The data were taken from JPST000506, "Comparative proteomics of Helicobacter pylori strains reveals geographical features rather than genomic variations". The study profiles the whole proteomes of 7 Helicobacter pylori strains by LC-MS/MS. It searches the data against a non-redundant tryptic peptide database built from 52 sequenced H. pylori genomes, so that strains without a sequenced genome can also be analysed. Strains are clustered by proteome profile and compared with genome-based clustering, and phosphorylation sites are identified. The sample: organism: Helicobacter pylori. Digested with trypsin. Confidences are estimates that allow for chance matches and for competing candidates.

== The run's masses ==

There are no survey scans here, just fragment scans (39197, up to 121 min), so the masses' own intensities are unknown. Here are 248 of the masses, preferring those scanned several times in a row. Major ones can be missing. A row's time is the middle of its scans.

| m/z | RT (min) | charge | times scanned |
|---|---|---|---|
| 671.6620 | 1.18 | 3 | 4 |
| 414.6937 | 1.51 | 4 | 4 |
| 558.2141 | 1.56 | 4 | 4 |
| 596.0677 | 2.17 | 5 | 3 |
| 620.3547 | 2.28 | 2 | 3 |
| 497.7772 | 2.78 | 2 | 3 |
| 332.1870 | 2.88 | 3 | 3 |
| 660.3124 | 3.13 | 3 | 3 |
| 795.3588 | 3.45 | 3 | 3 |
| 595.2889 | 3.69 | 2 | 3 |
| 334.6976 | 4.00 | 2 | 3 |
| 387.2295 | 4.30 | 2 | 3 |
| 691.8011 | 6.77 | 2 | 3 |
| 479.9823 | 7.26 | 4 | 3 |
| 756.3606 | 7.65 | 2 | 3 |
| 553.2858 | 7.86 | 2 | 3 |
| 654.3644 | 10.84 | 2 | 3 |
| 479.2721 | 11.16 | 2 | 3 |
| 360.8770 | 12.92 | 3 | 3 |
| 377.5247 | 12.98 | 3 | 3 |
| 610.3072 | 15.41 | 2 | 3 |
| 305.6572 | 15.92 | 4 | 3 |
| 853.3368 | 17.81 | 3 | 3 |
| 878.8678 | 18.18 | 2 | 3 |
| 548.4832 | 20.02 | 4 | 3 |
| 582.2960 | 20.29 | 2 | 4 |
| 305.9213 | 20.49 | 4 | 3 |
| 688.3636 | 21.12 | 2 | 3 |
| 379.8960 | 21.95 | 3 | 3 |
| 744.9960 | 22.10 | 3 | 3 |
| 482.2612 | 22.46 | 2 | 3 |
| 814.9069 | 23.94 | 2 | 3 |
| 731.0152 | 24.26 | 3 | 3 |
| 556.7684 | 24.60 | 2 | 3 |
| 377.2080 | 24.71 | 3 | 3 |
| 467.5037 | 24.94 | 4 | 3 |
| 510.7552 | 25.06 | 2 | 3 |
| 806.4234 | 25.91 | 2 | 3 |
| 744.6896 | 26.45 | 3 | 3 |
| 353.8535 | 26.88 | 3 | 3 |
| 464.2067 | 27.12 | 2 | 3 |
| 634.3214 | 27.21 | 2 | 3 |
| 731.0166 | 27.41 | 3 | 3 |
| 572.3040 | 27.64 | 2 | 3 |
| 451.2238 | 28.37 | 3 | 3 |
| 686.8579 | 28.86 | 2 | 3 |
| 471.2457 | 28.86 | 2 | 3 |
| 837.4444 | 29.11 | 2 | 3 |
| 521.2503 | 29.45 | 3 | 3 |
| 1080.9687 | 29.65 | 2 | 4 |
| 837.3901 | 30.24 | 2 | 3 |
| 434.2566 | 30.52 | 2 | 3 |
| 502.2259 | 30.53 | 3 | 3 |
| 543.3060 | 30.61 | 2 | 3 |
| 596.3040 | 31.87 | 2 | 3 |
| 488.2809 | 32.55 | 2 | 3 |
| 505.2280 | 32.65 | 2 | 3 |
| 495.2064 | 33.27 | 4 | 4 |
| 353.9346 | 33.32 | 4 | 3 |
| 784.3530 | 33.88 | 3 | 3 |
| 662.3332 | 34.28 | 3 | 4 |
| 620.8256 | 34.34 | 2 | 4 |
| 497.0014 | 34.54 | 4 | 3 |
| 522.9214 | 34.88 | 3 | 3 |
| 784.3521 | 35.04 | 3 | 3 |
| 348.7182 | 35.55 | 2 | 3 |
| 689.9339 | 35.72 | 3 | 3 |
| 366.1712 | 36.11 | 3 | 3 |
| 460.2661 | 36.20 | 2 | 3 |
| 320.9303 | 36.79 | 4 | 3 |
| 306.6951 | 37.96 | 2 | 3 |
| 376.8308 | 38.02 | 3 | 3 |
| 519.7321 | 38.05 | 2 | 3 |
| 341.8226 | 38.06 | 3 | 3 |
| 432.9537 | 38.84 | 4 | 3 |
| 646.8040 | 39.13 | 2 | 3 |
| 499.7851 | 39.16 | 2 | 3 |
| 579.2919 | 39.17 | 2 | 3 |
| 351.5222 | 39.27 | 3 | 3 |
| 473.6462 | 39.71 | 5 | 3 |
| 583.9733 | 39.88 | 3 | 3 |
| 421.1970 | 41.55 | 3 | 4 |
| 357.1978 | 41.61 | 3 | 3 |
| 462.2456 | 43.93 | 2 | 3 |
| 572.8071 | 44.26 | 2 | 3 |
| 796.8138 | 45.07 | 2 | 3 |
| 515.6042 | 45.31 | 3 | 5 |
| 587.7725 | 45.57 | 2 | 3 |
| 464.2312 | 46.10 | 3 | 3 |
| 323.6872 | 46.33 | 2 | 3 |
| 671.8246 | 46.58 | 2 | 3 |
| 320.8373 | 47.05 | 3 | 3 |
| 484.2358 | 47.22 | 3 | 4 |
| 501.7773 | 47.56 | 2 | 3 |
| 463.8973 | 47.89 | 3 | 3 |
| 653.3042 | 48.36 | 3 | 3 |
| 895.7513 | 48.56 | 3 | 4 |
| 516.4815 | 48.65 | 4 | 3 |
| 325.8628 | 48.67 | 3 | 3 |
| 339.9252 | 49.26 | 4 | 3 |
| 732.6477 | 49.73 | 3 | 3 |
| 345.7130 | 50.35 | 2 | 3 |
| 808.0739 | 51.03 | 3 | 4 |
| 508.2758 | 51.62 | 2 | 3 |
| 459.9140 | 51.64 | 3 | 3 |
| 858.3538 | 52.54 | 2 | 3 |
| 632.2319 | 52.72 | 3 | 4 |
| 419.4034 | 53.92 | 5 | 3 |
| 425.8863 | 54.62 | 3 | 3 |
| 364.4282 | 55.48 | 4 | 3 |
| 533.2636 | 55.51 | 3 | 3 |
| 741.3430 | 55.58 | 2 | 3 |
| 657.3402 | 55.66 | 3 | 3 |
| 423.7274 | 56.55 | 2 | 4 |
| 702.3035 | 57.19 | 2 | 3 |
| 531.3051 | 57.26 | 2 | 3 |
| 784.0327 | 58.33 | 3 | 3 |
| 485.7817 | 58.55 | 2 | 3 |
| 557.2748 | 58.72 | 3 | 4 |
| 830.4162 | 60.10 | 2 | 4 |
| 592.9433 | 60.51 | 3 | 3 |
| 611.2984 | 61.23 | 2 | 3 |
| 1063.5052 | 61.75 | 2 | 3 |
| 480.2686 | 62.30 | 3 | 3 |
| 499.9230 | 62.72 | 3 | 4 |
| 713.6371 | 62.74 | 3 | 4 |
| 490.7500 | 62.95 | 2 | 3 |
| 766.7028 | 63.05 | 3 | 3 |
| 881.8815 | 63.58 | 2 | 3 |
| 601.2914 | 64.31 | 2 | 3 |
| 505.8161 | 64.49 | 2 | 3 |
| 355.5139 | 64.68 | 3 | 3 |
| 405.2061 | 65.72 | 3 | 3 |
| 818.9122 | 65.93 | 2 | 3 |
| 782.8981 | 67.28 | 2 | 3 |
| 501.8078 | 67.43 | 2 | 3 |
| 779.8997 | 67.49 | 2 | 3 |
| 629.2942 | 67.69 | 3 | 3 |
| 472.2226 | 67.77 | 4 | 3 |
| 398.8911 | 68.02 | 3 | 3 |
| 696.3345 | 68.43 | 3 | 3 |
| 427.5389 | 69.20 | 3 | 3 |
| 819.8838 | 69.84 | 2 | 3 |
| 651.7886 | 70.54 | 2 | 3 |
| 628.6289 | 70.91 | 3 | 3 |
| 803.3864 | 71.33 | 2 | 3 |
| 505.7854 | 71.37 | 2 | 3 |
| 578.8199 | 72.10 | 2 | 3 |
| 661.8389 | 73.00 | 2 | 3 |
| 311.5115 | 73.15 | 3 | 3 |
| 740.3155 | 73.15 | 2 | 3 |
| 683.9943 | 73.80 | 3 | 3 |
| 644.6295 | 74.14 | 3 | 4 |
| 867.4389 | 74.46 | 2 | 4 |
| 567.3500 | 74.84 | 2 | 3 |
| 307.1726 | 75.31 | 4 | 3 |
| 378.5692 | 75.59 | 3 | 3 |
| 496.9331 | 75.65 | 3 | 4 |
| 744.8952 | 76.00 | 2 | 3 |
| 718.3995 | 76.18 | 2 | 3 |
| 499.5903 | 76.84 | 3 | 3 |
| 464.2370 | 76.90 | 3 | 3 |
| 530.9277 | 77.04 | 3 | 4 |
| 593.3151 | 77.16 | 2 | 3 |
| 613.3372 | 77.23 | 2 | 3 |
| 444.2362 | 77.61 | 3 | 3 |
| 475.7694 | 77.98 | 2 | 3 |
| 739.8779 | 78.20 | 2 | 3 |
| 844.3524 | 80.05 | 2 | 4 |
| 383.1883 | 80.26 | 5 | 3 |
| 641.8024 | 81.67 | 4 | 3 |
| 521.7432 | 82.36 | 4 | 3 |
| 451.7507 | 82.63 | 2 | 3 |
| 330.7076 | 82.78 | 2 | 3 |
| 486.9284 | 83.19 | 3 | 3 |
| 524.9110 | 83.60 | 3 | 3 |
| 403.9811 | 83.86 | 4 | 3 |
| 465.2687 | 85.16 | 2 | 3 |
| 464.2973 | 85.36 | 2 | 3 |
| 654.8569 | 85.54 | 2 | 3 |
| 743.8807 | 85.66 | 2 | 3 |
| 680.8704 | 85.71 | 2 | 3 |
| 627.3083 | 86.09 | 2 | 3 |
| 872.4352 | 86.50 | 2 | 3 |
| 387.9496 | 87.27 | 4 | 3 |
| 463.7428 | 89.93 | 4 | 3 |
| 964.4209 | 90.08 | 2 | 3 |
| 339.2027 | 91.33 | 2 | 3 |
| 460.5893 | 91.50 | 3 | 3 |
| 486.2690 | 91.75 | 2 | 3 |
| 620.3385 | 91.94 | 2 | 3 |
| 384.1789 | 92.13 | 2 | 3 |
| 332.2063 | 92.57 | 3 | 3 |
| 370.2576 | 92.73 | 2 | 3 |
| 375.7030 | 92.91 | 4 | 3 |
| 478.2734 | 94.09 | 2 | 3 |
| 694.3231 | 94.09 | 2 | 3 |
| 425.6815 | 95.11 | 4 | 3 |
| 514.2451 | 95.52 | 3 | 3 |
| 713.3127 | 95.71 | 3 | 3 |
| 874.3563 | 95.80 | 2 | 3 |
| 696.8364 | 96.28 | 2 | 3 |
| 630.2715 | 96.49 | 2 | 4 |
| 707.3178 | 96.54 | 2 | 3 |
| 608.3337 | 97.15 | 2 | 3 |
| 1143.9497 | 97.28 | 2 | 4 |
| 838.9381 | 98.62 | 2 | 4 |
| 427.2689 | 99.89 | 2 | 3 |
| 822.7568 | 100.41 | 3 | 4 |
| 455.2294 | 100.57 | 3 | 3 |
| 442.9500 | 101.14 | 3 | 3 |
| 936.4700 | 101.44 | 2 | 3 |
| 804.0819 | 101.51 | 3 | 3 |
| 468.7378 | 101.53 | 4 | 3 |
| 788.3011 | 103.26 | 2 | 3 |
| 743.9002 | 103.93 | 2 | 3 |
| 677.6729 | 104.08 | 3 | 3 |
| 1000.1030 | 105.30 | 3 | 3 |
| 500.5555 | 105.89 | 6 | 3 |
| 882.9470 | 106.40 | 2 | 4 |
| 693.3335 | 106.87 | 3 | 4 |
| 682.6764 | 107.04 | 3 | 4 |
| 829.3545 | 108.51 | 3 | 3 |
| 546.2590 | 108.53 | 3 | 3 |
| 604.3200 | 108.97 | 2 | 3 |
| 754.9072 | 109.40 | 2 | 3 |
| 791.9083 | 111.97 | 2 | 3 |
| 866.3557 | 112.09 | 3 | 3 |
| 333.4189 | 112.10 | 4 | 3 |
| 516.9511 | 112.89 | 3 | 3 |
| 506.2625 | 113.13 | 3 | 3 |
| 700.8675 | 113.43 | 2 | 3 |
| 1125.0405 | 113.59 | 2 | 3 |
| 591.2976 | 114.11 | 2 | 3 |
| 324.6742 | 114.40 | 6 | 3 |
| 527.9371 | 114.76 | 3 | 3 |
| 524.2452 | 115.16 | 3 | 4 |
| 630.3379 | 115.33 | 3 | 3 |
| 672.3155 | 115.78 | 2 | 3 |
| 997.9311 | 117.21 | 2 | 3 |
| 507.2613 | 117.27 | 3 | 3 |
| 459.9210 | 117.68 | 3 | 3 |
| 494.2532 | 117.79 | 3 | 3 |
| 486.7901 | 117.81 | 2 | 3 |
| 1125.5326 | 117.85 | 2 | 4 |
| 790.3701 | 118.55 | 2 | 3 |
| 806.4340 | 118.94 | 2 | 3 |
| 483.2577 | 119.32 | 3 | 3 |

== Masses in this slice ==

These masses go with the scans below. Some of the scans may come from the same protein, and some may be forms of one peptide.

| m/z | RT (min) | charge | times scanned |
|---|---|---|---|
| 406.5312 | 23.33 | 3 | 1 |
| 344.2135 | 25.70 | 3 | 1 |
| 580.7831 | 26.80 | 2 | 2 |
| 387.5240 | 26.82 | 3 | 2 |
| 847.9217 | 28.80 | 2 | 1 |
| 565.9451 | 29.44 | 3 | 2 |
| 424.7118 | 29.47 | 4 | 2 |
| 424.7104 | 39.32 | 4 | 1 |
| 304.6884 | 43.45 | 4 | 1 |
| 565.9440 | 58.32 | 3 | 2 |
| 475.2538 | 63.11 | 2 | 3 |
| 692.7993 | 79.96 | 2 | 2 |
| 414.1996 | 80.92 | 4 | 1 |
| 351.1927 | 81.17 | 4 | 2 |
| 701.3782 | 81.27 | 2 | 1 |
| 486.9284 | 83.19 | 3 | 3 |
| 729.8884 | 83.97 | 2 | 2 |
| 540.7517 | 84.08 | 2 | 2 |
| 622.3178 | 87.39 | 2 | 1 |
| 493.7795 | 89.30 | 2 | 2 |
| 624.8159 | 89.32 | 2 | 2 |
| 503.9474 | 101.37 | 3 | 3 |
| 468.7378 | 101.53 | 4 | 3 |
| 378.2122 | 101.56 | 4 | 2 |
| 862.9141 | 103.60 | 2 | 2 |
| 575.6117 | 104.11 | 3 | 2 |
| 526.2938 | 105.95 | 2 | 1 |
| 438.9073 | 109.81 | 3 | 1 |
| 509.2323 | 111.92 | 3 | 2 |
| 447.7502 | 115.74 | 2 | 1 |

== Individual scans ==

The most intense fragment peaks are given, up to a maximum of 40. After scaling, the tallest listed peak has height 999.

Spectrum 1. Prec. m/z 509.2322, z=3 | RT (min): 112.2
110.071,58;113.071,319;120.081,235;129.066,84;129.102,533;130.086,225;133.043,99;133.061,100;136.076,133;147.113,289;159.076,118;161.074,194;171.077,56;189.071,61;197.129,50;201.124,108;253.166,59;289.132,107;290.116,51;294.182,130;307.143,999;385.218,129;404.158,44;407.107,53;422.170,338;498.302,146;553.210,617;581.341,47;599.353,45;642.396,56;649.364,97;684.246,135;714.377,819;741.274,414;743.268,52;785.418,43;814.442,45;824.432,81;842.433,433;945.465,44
Ion assignments: internal AG 129.066, y1-H2O 129.102, y1-NH3 130.086, imm(C(cam)) 133.043, y1 147.113, internal GM-CO 161.074, internal GM 189.071, b2-NH3 253.166, y2-H2O 289.132, y2-NH3 290.116, y2 307.143, b3 385.218, y3-H2O 404.158, internal MDC(cam) 407.107, y3 422.170, b4 498.302, y4 553.210, b5-H2O 581.341, b5 599.353, y5 684.246, b6 714.377, y6 741.274, b7 785.418, a8 814.442, b8-H2O 824.432, b8 842.433
ID: LRDLTDAGMMDC(cam)K 99%
Source protein: Elongation factor Ts (tsf, P55975)

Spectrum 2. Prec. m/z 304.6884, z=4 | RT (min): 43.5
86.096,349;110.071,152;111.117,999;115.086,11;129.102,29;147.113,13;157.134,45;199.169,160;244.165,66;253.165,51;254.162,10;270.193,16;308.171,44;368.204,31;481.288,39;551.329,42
Ion assignments: imm(L/I) 86.096, imm(H) 110.071, y1-H2O 129.102, y1 147.113, a2 157.134, y2 244.165, internal GLH 308.171, internal RPN 368.204, internal LRPN 481.288, y5 551.329
ID: ALRPNLGLHPK 90%
Source protein: Pseudaminic acid synthase (pseI, A0AAE7P5X6)

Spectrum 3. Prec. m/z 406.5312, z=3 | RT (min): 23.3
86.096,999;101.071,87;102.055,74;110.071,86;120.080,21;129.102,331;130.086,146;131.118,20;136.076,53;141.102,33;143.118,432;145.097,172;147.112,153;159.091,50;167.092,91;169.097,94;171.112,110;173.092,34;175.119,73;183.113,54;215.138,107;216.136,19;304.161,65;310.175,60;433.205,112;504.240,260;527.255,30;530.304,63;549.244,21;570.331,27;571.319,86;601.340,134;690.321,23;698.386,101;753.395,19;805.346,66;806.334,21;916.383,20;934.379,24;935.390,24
Ion assignments: imm(L/I) 86.096, imm(E) 102.055, imm(H) 110.071, y1-H2O 129.102, y1-NH3 130.086, imm(Y) 136.076, a2 143.118, y1 147.112, y3++ 167.092, b2 171.112, y4 527.255, y5 690.321, y6 805.346, y7-H2O 916.383, y7 934.379, y7 isotope 935.390
ID: AVLEDYH(cam)GEK 60% or AVLEDYHGE(cam)K 15% or anything else 25%
Source protein: Isoleucine--tRNA ligase (ileS, P56456), if the peptide is right

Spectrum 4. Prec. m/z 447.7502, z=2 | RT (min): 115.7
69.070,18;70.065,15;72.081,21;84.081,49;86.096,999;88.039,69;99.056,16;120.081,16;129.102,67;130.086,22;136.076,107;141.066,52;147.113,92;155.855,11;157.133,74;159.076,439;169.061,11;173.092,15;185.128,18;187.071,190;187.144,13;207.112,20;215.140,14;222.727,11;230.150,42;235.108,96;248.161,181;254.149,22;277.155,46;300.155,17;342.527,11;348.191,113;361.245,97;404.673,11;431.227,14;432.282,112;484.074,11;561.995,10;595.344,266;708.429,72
Ion assignments: imm(K-NH3) 84.081, imm(L/I) 86.096, a1 88.039, y1-H2O 129.102, y1-NH3 130.086, imm(Y) 136.076, y1 147.113, internal AI-CO 157.133, a2 159.076, b2-H2O 169.061, internal AI 185.128, b2 187.071, internal LT-CO 187.144, internal YA-CO 207.112, internal LT 215.140, y2-H2O 230.150, internal YA 235.108, y2 248.161, internal IY 277.155, b3 300.155, internal AIY 348.191, y3 361.245, y4 432.282, y5 595.344, y6 708.429
ID: DAIYALTK 99%
Source protein: a variant or close relative of Isoleucine--tRNA ligase (ileS, P56456)

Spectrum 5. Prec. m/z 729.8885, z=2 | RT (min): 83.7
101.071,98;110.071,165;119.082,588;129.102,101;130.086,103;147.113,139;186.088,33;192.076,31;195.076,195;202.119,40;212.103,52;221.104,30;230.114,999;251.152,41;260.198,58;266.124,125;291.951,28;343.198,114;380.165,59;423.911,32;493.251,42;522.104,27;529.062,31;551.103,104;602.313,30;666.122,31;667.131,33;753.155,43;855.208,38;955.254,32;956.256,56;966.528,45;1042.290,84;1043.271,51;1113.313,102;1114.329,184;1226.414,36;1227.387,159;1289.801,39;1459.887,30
Ion assignments: a1 101.071, imm(H) 110.071, y1-H2O 129.102, y1-NH3 130.086, y1 147.113, y2 260.198, b2 266.124, b3 380.165, b4 493.251, y8 966.528
ID: (cam)-AHNIHTPEELLK 35% or AH(cam)NIHTPEELLK 5% or anything else 60%
Source protein: a variant or close relative of Elongation factor Ts (tsf, P55975), if the peptide is right

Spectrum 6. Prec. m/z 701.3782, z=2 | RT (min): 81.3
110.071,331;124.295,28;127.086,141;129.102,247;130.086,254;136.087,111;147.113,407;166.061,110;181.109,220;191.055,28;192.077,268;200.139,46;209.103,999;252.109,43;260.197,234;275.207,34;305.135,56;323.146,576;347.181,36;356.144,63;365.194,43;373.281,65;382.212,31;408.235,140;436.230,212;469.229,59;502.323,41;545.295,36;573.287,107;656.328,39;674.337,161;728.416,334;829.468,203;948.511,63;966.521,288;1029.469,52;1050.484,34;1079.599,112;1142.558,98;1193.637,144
Ion assignments: imm(H) 110.071, y1-H2O 129.102, y1-NH3 130.086, y1 147.113, a2 181.109, b2 209.103, internal HN 252.109, y2 260.197, b3-H2O 305.135, b3 323.146, internal PEE 356.144, internal HNI 365.194, y3 373.281, a4 408.235, b4 436.230, internal PEEL 469.229, y4 502.323, a5 545.295, b5 573.287, b6-H2O 656.328, b6 674.337, y6 728.416, y7 829.468, y8-H2O 948.511, y8 966.521, b9 1029.469, y9 1079.599, b10 1142.558
ID: AHNIHTPEELLK 99%
Source protein: a variant or close relative of Elongation factor Ts (tsf, P55975)

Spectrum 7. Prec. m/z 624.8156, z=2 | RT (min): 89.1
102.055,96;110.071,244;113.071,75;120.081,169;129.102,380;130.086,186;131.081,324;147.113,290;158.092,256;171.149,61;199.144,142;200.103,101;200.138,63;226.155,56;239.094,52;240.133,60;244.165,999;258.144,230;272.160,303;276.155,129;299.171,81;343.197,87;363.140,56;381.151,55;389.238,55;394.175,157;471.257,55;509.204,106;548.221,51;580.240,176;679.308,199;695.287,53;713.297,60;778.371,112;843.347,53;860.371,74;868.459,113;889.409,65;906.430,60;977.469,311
Ion assignments: y1-H2O 129.102, y1-NH3 130.086, a1 131.081, y1 147.113, internal VV-CO 171.149, internal VV 199.144, internal AQ 200.103, a2 244.165, b2 272.160, internal AQV 299.171, b3 343.197, y3 394.175, b4 471.257, y4 509.204, y5 580.240, y6 679.308, y7 778.371, y8-NH3 889.409, y8 906.430, y9 977.469
ID: (cam)-TIAQVVADC(cam)SK 65% or anything else 35%
Source protein: Elongation factor Ts (tsf, P55975), if the peptide is right

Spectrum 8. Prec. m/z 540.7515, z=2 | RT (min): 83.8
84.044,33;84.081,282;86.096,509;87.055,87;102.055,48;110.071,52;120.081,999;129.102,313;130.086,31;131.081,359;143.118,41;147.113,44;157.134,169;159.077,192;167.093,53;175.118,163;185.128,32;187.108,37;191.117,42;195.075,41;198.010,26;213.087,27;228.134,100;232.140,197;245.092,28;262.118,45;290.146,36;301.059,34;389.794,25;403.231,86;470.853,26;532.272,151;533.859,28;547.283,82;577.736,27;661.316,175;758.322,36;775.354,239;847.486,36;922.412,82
Ion assignments: imm(E-H2O) 84.044, imm(L/I) 86.096, imm(N) 87.055, imm(E) 102.055, imm(F) 120.081, a2 131.081, b2 159.077, y1 175.118, internal FN 262.118, y2 290.146, y3 403.231, y4 532.272, y5 661.316, y6-NH3 758.322, y6 775.354
ID: SAFNEELDR 99%
Source protein: Isoleucine--tRNA ligase (ileS, P56456)

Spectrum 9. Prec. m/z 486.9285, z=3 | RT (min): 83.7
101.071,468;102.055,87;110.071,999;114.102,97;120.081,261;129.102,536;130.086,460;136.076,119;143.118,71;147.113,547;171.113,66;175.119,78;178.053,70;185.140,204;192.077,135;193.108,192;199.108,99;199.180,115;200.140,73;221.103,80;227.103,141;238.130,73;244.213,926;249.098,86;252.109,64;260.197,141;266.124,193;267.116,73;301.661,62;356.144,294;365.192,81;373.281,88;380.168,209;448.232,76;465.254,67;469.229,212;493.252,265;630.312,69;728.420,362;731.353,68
Ion assignments: a1 101.071, imm(E) 102.055, imm(H) 110.071, y1-H2O 129.102, y1-NH3 130.086, y1 147.113, internal TP-CO 171.113, internal TP 199.108, internal PE 227.103, a2 238.130, internal HN 252.109, y2 260.197, b2 266.124, internal PEE 356.144, internal HNI 365.192, y3 373.281, b3 380.168, a4 465.254, internal PEEL 469.229, b4 493.252, b5 630.312, y6 728.420, b6 731.353
ID: (cam)-AHNIHTPEELLK 50% or AH(cam)NIHTPEELLK 25% or anything else 25%
Source protein: a variant or close relative of Elongation factor Ts (tsf, P55975), if the peptide is right

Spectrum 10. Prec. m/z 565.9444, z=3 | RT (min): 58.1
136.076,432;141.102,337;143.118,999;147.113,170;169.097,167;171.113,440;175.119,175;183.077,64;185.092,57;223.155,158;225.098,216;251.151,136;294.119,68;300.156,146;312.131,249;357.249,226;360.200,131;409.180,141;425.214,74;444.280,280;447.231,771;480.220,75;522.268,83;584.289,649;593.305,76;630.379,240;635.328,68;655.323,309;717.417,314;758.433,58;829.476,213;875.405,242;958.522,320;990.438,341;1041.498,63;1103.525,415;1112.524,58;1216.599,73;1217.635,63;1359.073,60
Ion assignments: imm(Y) 136.076, a2 141.102, b2 169.097, y1 175.119, internal PS 185.092, internal HI-CO 223.155, internal SH 225.098, internal HI 251.151, internal SSH-H2O 294.119, internal SSH 312.131, y3 360.200, internal PSSH 409.180, internal SSHI 425.214, y4 447.231, b5 480.220, internal PSSHI 522.268, y5 584.289, b6 593.305, y6 655.323, y8 875.405, y9 990.438, b10 1041.498, y10 1103.525, b11 1112.524, y11 1216.599
ID: APSSHIIN(deam)GYAHSNAR 99%
Source protein: Elongation factor Ts (tsf, P55975)

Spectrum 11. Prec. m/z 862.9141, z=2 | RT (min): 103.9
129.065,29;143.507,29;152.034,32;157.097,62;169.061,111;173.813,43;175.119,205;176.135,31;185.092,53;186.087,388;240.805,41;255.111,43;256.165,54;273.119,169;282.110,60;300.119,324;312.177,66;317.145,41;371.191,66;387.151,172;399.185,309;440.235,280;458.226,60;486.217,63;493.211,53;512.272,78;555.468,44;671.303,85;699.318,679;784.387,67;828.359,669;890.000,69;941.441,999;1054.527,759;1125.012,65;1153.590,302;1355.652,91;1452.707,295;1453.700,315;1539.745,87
Ion assignments: internal SP-CO 157.097, b2-NH3 169.061, y1 175.119, internal SP 185.092, b2 186.087, b3-H2O 255.111, b3 273.119, internal PSD-H2O 282.110, internal PSD 300.119, y2 312.177, internal SPSD 387.151, internal PSDV 399.185, y3 440.235, internal PSDVI 512.272, b7 671.303, y6 699.318, b8 784.387, y7 828.359, y8 941.441, y9 1054.527, y10 1153.590, y12 1355.652, y13 1452.707, y13 isotope 1453.700, y14 1539.745
ID: GQSPSDVILEGSDQHR 99%
Source protein: Isoleucine--tRNA ligase (ileS, P56456)

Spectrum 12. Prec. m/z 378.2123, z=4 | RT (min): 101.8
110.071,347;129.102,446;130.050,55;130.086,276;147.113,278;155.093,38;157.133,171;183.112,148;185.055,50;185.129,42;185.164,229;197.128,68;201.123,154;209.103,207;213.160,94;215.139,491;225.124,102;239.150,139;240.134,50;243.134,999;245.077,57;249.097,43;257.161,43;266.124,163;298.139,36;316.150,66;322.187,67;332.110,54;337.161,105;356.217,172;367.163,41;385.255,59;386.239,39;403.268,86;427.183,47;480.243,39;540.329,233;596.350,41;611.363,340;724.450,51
Ion assignments: imm(H) 110.071, y1-H2O 129.102, y1-NH3 130.086, y1 147.113, internal LA-CO 157.133, internal LS-H2O 183.112, internal LA 185.129, internal VL-CO 185.164, internal LS 201.123, internal AH 209.103, internal VL 213.160, a2 215.139, b2-H2O 225.124, b2 243.134, internal DE 245.077, internal QK 257.161, internal HQ 266.124, internal LSD-H2O 298.139, internal LSD 316.150, internal LAH 322.187, internal SDE 332.110, internal AHQ 337.161, b3 356.217, y3-H2O 385.255, y3-NH3 386.239, y3 403.268, y4 540.329, y5 611.363, y6 724.450
ID: IELSDEVLAHQKK 99%
Source protein: Elongation factor Ts (tsf, P55975)

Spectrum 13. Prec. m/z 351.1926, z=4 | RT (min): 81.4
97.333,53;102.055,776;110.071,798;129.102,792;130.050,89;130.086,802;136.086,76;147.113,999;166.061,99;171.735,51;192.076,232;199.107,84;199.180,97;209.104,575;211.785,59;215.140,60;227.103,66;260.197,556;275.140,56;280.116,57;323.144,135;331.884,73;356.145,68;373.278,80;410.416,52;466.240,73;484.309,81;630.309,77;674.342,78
The same neutral mass as scan 6, at another charge and at about the same time. Recurring here: scan 6's b2, b3, b6, y1, y2 and y3.
Ion assignments: imm(E) 102.055, imm(H) 110.071, y1-H2O 129.102, y1-NH3 130.086, y1 147.113, internal TP 199.107, b2 209.104, internal PE 227.103, y2 260.197, b3 323.144, internal PEE 356.145, y3 373.278, internal NIHT 466.240, y4-H2O 484.309, b6 674.342
ID: AHNIHTPEELLK 99%
Source protein: a variant or close relative of Elongation factor Ts (tsf, P55975)

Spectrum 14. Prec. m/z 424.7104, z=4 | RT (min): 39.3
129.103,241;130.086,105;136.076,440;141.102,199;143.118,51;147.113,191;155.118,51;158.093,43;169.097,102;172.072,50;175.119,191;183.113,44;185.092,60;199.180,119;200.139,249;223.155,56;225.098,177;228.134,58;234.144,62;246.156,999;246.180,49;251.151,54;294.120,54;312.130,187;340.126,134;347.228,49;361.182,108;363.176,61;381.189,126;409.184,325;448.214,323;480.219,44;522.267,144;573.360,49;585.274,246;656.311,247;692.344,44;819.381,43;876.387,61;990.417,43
Same neutral mass as scan 10, at another charge, but 19 min earlier. A modification may sit on another residue here, which would move the fragments between the two sites. Shared peaks include that scan's b2, b5 and y1.
Ion assignments: imm(Y) 136.076, a2 141.102, y1-NH3 158.093, b2 169.097, internal NG 172.072, y1 175.119, internal PS 185.092, internal HI-CO 223.155, internal SH 225.098, a3 228.134, y2 246.156, internal HI 251.151, internal SSH-H2O 294.120, internal SSH 312.130, internal HSN(deam) 340.126, y3 361.182, internal PSSH 409.184, y4 448.214, b5 480.219, internal PSSHI 522.267, y5 585.274, y6 656.311, y7 819.381, y8 876.387
ID: APSSHIINGYAHSN(deam)AR 99%
Source protein: Elongation factor Ts (tsf, P55975)

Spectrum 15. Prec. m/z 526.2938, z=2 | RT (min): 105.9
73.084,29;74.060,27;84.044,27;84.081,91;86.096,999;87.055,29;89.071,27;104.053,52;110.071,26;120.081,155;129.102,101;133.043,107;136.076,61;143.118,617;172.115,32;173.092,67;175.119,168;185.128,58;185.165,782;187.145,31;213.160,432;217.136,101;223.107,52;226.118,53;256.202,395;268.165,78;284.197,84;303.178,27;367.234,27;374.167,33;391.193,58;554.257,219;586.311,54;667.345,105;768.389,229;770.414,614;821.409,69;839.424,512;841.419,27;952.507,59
Ion assignments: imm(T) 74.060, imm(E-H2O) 84.044, imm(L/I) 86.096, imm(Y) 136.076, internal AT 173.092, y1 175.119, internal LA 185.128, a2 185.165, b2 213.160, a3 256.202, b3 284.197, b4-H2O 367.234, y3-NH3 374.167, y3 391.193, y4 554.257, y5 667.345, y6 768.389, y7-H2O 821.409, y7 839.424, y8 952.507
ID: VLATLYSER 99%
Source protein: DUF262 domain-containing protein (EGV97_04230, A0A4Y4XJI1)

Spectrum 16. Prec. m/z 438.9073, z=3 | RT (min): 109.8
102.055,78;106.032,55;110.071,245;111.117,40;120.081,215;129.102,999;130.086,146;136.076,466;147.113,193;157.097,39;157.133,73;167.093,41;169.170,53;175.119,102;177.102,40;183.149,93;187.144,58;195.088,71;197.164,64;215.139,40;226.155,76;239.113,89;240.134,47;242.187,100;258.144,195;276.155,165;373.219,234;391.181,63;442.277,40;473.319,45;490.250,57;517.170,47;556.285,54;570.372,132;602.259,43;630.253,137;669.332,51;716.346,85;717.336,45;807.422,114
Ion assignments: imm(E) 102.055, imm(H) 110.071, imm(F) 120.081, a1 129.102, y1-NH3 130.086, y1 147.113, b1 157.097, internal HG-CO 167.093, internal IT-CO 187.144, internal HG 195.088, internal IT 215.139, internal TH 239.113, a2 242.187, y2-H2O 258.144, y2 276.155, y3 391.181, y4 490.250, y7 807.422
ID: (cam)-VITHGFIVDEK 70% or VITH(cam)GFIVDEK 15% or anything else 15%
Source protein: Isoleucine--tRNA ligase (ileS, P56456)

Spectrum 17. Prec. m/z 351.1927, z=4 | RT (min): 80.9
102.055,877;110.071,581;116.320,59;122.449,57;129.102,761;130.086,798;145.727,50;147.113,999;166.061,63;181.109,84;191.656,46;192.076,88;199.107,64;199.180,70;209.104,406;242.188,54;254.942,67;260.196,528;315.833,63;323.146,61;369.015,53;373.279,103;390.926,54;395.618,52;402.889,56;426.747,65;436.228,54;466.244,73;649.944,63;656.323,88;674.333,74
The same neutral mass as scan 6, in a different charge state and at about the same time. Recurring here: scan 6's b2, b3, b4, b6, y1, y2 and y3.
Ion assignments: imm(E) 102.055, imm(H) 110.071, y1-H2O 129.102, y1-NH3 130.086, y1 147.113, a2 181.109, internal TP 199.107, b2 209.104, y2-H2O 242.188, y2 260.196, b3 323.146, y3 373.279, b4 436.228, internal NIHT 466.244, b6-H2O 656.323, b6 674.333
ID: AHNIHTPEELLK 99%
Source protein: a variant or close relative of Elongation factor Ts (tsf, P55975)

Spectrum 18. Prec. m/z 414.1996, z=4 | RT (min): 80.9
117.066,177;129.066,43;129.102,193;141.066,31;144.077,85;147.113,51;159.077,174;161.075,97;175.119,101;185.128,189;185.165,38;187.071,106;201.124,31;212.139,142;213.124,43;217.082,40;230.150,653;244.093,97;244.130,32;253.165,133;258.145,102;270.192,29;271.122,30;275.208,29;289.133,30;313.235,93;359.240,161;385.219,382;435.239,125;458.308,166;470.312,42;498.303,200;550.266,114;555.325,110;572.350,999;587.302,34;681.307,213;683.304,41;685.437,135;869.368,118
Compared with scan 1, this peptide measures about 128.09 Da heavier. Recurring here: that scan's b3, b4 and y1. Shifted by that mass: that scan's y2 to 435.239 (y3 here), y3 to 550.266 (y4 here), y4 to 681.307 (y5 here), y6 to 869.368 (y7 here).
Ion assignments: y1-H2O 129.102, y1 147.113, internal DAG 244.093, b2-NH3 253.165, b2 270.192, y2 275.208, b3 385.219, y3 435.239, a4 470.312, b4 498.303, y4 550.266, y5 681.307, y7 869.368
ID: LRDLTDAGMMDC(cam)KK 99%
Source protein: Elongation factor Ts (tsf, P55975)

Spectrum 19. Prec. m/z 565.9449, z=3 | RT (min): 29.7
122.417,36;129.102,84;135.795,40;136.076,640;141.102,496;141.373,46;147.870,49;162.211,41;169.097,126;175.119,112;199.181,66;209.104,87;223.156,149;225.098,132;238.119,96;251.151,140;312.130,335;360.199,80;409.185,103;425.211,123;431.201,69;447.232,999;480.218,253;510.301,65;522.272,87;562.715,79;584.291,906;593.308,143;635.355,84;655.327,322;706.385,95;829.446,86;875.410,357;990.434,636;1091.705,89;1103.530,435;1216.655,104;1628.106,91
Same neutral mass as scan 14, at another charge, but 10 min earlier. A modification may sit on another residue here, which would move the fragments between the two sites. Shared peaks include that scan's b2, b5 and y1.
Ion assignments: imm(Y) 136.076, a2 141.102, b2 169.097, y1 175.119, internal AH 209.104, internal HI-CO 223.156, internal SH 225.098, b3-H2O 238.119, internal HI 251.151, internal SSH 312.130, y3 360.199, internal PSSH 409.185, internal SSHI 425.211, y4 447.232, b5 480.218, y5 584.291, b6 593.308, internal PSSHII 635.355, y6 655.327, b7 706.385, y8 875.410, y9 990.434, y10 1103.530
ID: APSSHIIN(deam)GYAHSNAR 90%
Source protein: Elongation factor Ts (tsf, P55975)

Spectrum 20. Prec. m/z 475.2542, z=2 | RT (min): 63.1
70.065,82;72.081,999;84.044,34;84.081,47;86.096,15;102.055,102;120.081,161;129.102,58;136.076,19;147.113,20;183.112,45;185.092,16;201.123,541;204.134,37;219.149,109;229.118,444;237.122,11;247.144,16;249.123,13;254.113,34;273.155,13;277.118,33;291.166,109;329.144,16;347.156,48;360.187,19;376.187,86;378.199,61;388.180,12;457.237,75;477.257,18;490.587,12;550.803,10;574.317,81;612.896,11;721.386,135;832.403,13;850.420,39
Ion assignments: imm(P) 70.065, imm(V) 72.081, imm(E-H2O) 84.044, imm(K-NH3) 84.081, imm(E) 102.055, imm(F) 120.081, y1-H2O 129.102, y1 147.113, internal PS 185.092, a2 201.123, y2 204.134, internal FV-CO 219.149, b2 229.118, internal FV 247.144, internal EF-CO 249.123, y3-H2O 273.155, internal EF 277.118, y3 291.166, internal PSSG 329.144, y4-H2O 360.187, b3 376.187, y4 378.199, y6 574.317, y7 721.386, y8 850.420
ID: VEFVPSSGK 99%
Source protein: Isoleucine--tRNA ligase (ileS, P56456)

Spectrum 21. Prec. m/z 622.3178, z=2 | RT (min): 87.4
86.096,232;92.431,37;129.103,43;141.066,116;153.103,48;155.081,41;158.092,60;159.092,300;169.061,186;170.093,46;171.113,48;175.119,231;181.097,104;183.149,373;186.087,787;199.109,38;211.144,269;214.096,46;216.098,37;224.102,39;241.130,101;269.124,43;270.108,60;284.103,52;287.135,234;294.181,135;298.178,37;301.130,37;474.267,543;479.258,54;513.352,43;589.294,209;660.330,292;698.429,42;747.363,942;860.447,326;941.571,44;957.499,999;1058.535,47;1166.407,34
Ion assignments: imm(L/I) 86.096, a2 158.092, b2-NH3 169.061, internal GI 171.113, y1 175.119, internal TP-H2O 181.097, internal PL-CO 183.149, b2 186.087, internal TP 199.109, internal PL 211.144, internal NT 216.098, b3-H2O 269.124, b3-NH3 270.108, b3 287.135, internal PLS 298.178, y4 474.267, y9++ 479.258, y5 589.294, y6 660.330, y7 747.363, y8 860.447, y9 957.499
ID: ANTPLSADGIER 99%
Source protein: Pseudaminic acid synthase (pseI, A0AAE7P5X6)

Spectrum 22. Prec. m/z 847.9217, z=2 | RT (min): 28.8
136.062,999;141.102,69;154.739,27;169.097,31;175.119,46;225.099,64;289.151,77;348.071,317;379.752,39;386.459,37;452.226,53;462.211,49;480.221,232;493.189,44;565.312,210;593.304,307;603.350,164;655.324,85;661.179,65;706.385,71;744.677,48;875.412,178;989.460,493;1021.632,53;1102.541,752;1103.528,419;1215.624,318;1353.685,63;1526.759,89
Compared with scan 10, this peptide measures about 0.98 Da lighter. Shared peaks include scan 10's b2, b5, b6, y1, y6 and y8. Moved by the same mass: that scan's y9 to 989.460, y10 to 1102.541, y11 to 1215.624.
Ion assignments: a2 141.102, b2 169.097, y1 175.119, internal SH 225.099, a5 452.226, b5-H2O 462.211, b5 480.221, a6 565.312, b6 593.304, y6 655.324, b7 706.385, y8 875.412, y9 989.460, y10 1102.541, y11 1215.624, y14 1526.759
ID: APSSHIINGYAHSNAR 90%
Source protein: Elongation factor Ts (tsf, P55975)

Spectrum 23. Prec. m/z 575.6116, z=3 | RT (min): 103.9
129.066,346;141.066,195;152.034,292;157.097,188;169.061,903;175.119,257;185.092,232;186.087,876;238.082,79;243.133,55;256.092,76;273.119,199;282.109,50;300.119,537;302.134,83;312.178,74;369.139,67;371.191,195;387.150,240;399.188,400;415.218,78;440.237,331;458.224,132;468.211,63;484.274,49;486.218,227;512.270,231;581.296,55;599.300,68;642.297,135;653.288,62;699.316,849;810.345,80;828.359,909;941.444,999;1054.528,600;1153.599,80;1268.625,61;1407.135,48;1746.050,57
The same neutral mass as scan 11, at another charge and at about the same time. The peaks in common include scan 11's y1, y2, y3, y6, y7, y8, y9 and y10.
Ion assignments: internal SP-CO 157.097, b2-NH3 169.061, y1 175.119, internal SP 185.092, b2 186.087, internal LE 243.133, b3-NH3 256.092, b3 273.119, internal PSD-H2O 282.109, internal PSD 300.119, internal SDV 302.134, y2 312.178, internal SPSD 387.150, internal PSDV 399.188, internal SDVI 415.218, y3 440.237, internal PSDVI 512.270, y5 642.297, b7-H2O 653.288, y6 699.316, y7-H2O 810.345, y7 828.359, y8 941.444, y9 1054.528, y10 1153.599, y11 1268.625
ID: GQSPSDVILEGSDQHR 99%
Source protein: Isoleucine--tRNA ligase (ileS, P56456)

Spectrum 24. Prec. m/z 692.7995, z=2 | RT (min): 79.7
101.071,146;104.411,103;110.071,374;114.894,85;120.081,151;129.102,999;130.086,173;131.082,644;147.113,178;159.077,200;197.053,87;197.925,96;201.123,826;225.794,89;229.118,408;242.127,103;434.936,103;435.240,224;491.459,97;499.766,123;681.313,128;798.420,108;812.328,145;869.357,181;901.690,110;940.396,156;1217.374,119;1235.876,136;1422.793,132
Against scan 18, this peptide measures about 269.18 Da lighter. The peaks in common include scan 18's y1, y3, y5 and y7. Shifted by that mass: that scan's b4 to 229.118 (b2 here).
Ion assignments: y1-H2O 129.102, y1-NH3 130.086, y1 147.113, a2 201.123, b2 229.118, y3 435.240, y5 681.313, y7 869.357, y8 940.396
ID: DLTDAGMMDC(cam)KK 99%
Source protein: Elongation factor Ts (tsf, P55975)

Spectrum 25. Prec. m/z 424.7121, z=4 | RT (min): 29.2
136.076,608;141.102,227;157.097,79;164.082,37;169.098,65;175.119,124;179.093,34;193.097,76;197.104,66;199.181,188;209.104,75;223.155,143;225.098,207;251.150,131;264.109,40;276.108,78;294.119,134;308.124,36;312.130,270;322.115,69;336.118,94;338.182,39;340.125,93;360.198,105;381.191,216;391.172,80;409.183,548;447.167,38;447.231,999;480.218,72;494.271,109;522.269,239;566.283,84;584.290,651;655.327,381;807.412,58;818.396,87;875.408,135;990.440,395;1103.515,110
The same neutral mass as scan 19, at another charge and at about the same time. Recurring here: scan 19's y1, y3, y4, y5, y6, y8, y9 and y10.
Ion assignments: imm(Y) 136.076, a2 141.102, b2 169.098, y1 175.119, internal SH-CO 197.104, internal AH 209.104, internal HI-CO 223.155, internal SH 225.098, internal HI 251.150, internal SSH-H2O 294.119, internal SSH 312.130, internal N(deam)GY 336.118, internal SHI 338.182, y3 360.198, internal PSSH 409.183, y4 447.231, b5 480.218, internal PSSHI 522.269, y5-H2O 566.283, y5 584.290, y6 655.327, y7 818.396, y8 875.408, y9 990.440, y10 1103.515
ID: APSSHIIN(deam)GYAHSNAR 90%
Source protein: Elongation factor Ts (tsf, P55975)

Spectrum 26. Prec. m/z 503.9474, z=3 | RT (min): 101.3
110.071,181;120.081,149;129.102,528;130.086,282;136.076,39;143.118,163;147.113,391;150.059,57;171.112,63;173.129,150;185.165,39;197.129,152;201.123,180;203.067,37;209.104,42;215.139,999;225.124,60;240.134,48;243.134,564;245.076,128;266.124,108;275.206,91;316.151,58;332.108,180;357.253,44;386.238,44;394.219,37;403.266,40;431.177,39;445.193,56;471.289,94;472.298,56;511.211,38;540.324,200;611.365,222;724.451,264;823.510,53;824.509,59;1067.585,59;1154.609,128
Same neutral mass as scan 12, at another charge and at about the same time. Shared peaks include that scan's b2, y1, y3, y4, y5 and y6.
Ion assignments: imm(H) 110.071, y1-H2O 129.102, y1-NH3 130.086, y1 147.113, internal LS-CO 173.129, internal LS 201.123, internal SD 203.067, internal AH 209.104, a2 215.139, b2-H2O 225.124, b2 243.134, internal DE 245.076, internal HQ 266.124, y2 275.206, internal LSD 316.151, internal SDE 332.108, y3-NH3 386.238, internal HQK 394.219, y3 403.266, internal SDEV 431.177, internal ELSD 445.193, y4 540.324, y5 611.365, y6 724.451, y7 823.510, y9 1067.585, y10 1154.609
ID: IELSDEVLAHQKK 99%
Source protein: Elongation factor Ts (tsf, P55975)

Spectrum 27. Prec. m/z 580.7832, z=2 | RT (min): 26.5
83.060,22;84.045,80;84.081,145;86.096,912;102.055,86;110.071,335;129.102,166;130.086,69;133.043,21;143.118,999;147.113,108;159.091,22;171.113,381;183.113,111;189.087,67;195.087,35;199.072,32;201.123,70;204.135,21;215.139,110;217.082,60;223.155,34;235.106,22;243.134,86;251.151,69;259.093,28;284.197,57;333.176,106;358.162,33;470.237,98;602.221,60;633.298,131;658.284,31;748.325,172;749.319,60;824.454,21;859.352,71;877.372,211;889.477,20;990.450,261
Ion assignments: imm(E-H2O) 84.045, imm(K-NH3) 84.081, imm(L/I) 86.096, imm(E) 102.055, imm(H) 110.071, y1-H2O 129.102, y1-NH3 130.086, a2 143.118, y1 147.113, b2 171.113, internal HG 195.087, internal LE-CO 215.139, internal LE 243.134, b3 284.197, y3 333.176, internal LED 358.162, y4 470.237, y5 633.298, y6 748.325, y7-H2O 859.352, y7 877.372, y8 990.450
ID: AVLEDYHGEK 99%
Source protein: Isoleucine--tRNA ligase (ileS, P56456)

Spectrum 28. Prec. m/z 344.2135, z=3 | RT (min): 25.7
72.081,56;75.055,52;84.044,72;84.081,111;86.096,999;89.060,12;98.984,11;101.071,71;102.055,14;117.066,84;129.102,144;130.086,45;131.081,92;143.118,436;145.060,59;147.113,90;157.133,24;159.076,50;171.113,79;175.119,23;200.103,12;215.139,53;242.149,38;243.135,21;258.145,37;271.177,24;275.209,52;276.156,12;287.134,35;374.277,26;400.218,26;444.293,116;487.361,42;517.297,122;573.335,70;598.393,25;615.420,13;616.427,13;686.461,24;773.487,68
Ion assignments: imm(V) 72.081, imm(Q-NH3) 84.044, imm(K-NH3) 84.081, imm(L/I) 86.096, imm(Q) 101.071, a2 117.066, y1-H2O 129.102, y1-NH3 130.086, internal SA-CO 131.081, internal GI-CO 143.118, b2 145.060, y1 147.113, internal SA 159.076, internal GI 171.113, internal AQ 200.103, internal QL 242.149, b3 258.145, y2 275.209, internal SAQ 287.134, y3 374.277, internal ISAQ 400.218, y4 487.361, y5-NH3 598.393, y5 615.420, y6 686.461, y7 773.487
ID: SGISAQLVKK 99%
Source protein: Elongation factor Ts (tsf, P55975)

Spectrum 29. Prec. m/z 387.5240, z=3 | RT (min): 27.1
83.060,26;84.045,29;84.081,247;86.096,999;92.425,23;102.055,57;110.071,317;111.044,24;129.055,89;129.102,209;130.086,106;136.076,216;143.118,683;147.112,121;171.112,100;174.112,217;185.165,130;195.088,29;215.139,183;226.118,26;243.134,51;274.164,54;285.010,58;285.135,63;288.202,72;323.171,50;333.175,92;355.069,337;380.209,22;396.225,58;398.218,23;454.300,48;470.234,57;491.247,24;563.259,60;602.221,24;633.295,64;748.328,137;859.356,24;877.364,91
The same neutral mass as scan 27, in a different charge state. The peaks in common include that scan's b2, y1, y3, y4, y5, y6 and y7.
Ion assignments: imm(E-H2O) 84.045, imm(K-NH3) 84.081, imm(L/I) 86.096, imm(E) 102.055, imm(H) 110.071, y1-H2O 129.102, y1-NH3 130.086, imm(Y) 136.076, a2 143.118, y1 147.112, b2 171.112, internal HG 195.088, internal LE-CO 215.139, internal LE 243.134, y3 333.175, y4 470.234, y5 633.295, y6 748.328, y7-H2O 859.356, y7 877.364
ID: AVLEDYHGEK 99%
Source protein: Isoleucine--tRNA ligase (ileS, P56456)

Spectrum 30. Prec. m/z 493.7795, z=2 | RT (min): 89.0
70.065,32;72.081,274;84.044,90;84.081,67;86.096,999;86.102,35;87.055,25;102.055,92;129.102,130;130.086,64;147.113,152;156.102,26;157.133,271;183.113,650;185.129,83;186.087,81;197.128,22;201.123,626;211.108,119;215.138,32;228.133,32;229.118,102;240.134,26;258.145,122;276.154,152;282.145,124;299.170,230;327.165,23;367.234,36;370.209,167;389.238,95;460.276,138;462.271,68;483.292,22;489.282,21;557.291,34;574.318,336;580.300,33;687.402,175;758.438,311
Ion assignments: imm(V) 72.081, imm(E-H2O) 84.044, imm(K-NH3) 84.081, imm(L/I) 86.096, imm(N) 87.055, a1 102.055, y1-H2O 129.102, y1-NH3 130.086, y1 147.113, internal AL-CO 157.133, internal AL 185.129, internal NA 186.087, a2 201.123, b2-H2O 211.108, internal LN 228.133, b2 229.118, y2-H2O 258.145, y2 276.154, b3-H2O 282.145, internal ALN 299.170, internal ALNA 370.209, y3 389.238, y4 460.276, y5-NH3 557.291, y5 574.318, y6 687.402, y7 758.438
ID: EVALNAIEK 99%
Source protein: a variant or close relative of Isoleucine--tRNA ligase (ileS, P56456)

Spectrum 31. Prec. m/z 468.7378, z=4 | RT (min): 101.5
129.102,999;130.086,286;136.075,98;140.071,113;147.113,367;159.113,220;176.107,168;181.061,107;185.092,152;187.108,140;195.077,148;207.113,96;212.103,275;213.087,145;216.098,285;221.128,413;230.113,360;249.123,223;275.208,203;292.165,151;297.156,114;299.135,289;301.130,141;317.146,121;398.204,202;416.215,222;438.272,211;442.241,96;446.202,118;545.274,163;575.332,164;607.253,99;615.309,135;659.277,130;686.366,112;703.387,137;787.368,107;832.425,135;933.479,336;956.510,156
Ion assignments: y1-H2O 129.102, y1-NH3 130.086, imm(Y) 136.075, y1 147.113, a2 159.113, b2 187.108, y2 275.208, b3-H2O 297.156, internal SQT-H2O 299.135, internal SQT 317.146, b4-H2O 398.204, b4 416.215, y3 438.272, b5-H2O 545.274, y4 575.332, y5-NH3 686.366, y5 703.387, y6 832.425, y7 933.479
ID: VSQTFFTQTEQHYKK 99%
Source protein: Isoleucine--tRNA ligase (ileS, P56456)

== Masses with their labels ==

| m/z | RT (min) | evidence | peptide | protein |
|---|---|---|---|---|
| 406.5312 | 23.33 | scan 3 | AVLEDYH(cam)GEK (uncertain) | ileS, if the peptide is right |
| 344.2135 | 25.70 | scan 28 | SGISAQLVKK | tsf |
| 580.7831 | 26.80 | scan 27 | AVLEDYHGEK | ileS |
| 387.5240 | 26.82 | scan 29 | AVLEDYHGEK | ileS |
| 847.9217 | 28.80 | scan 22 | APSSHIINGYAHSNAR | tsf |
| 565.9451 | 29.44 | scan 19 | APSSHIIN(deam)GYAHSNAR | tsf |
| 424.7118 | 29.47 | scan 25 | APSSHIIN(deam)GYAHSNAR | tsf |
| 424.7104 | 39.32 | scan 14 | APSSHIINGYAHSN(deam)AR | tsf |
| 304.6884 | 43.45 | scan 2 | ALRPNLGLHPK | pseI |
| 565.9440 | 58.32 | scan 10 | APSSHIIN(deam)GYAHSNAR | tsf |
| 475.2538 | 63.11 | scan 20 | VEFVPSSGK | ileS |
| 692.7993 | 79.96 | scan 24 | DLTDAGMMDC(cam)KK | tsf |
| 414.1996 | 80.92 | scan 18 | LRDLTDAGMMDC(cam)KK | tsf |
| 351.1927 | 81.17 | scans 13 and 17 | AHNIHTPEELLK | a variant or close relative of tsf |
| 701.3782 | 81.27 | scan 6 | AHNIHTPEELLK | a variant or close relative of tsf |
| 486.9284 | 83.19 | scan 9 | (cam)-AHNIHTPEELLK (only a guess) | a variant or close relative of tsf, if the peptide is right |
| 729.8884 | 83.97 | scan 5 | (cam)-AHNIHTPEELLK (only a guess) | a variant or close relative of tsf, if the peptide is right |
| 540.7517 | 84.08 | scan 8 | SAFNEELDR | ileS |
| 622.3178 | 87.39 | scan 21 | ANTPLSADGIER | pseI |
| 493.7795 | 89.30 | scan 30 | EVALNAIEK | a variant or close relative of ileS |
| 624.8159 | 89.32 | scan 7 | (cam)-TIAQVVADC(cam)SK (uncertain) | tsf, if the peptide is right |
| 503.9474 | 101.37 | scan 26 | IELSDEVLAHQKK | tsf |
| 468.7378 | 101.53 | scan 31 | VSQTFFTQTEQHYKK | ileS |
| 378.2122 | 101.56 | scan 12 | IELSDEVLAHQKK | tsf |
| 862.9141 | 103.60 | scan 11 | GQSPSDVILEGSDQHR | ileS |
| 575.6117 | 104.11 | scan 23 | GQSPSDVILEGSDQHR | ileS |
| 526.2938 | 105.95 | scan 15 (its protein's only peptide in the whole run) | VLATLYSER | DUF262 domain-containing protein (A0A4Y4XJI1) (rests on one peptide) |
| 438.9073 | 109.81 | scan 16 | (cam)-VITHGFIVDEK (site uncertain) | ileS |
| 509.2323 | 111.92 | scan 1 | LRDLTDAGMMDC(cam)K | tsf |
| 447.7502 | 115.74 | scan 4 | DAIYALTK | a variant or close relative of ileS |

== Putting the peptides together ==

- Scans 1, 6, 10, 12, 13, 14, 17, 18, 19, 22, 24, 25, 26 and 28: 7 peptides of Elongation factor Ts (tsf, P55975) or of its close relatives. Scans 5, 7 and 9 may belong here too.
- Scans 2 and 21: 2 peptides of Pseudaminic acid synthase (pseI, A0AAE7P5X6). These scans cover residues 301-311 and 327-338 of its 342 residues.
- Scans 4, 8, 11, 16, 20, 23, 27, 29, 30 and 31: 8 peptides of Isoleucine--tRNA ligase (ileS, P56456) or of its close relatives. Scan 3 may belong here too.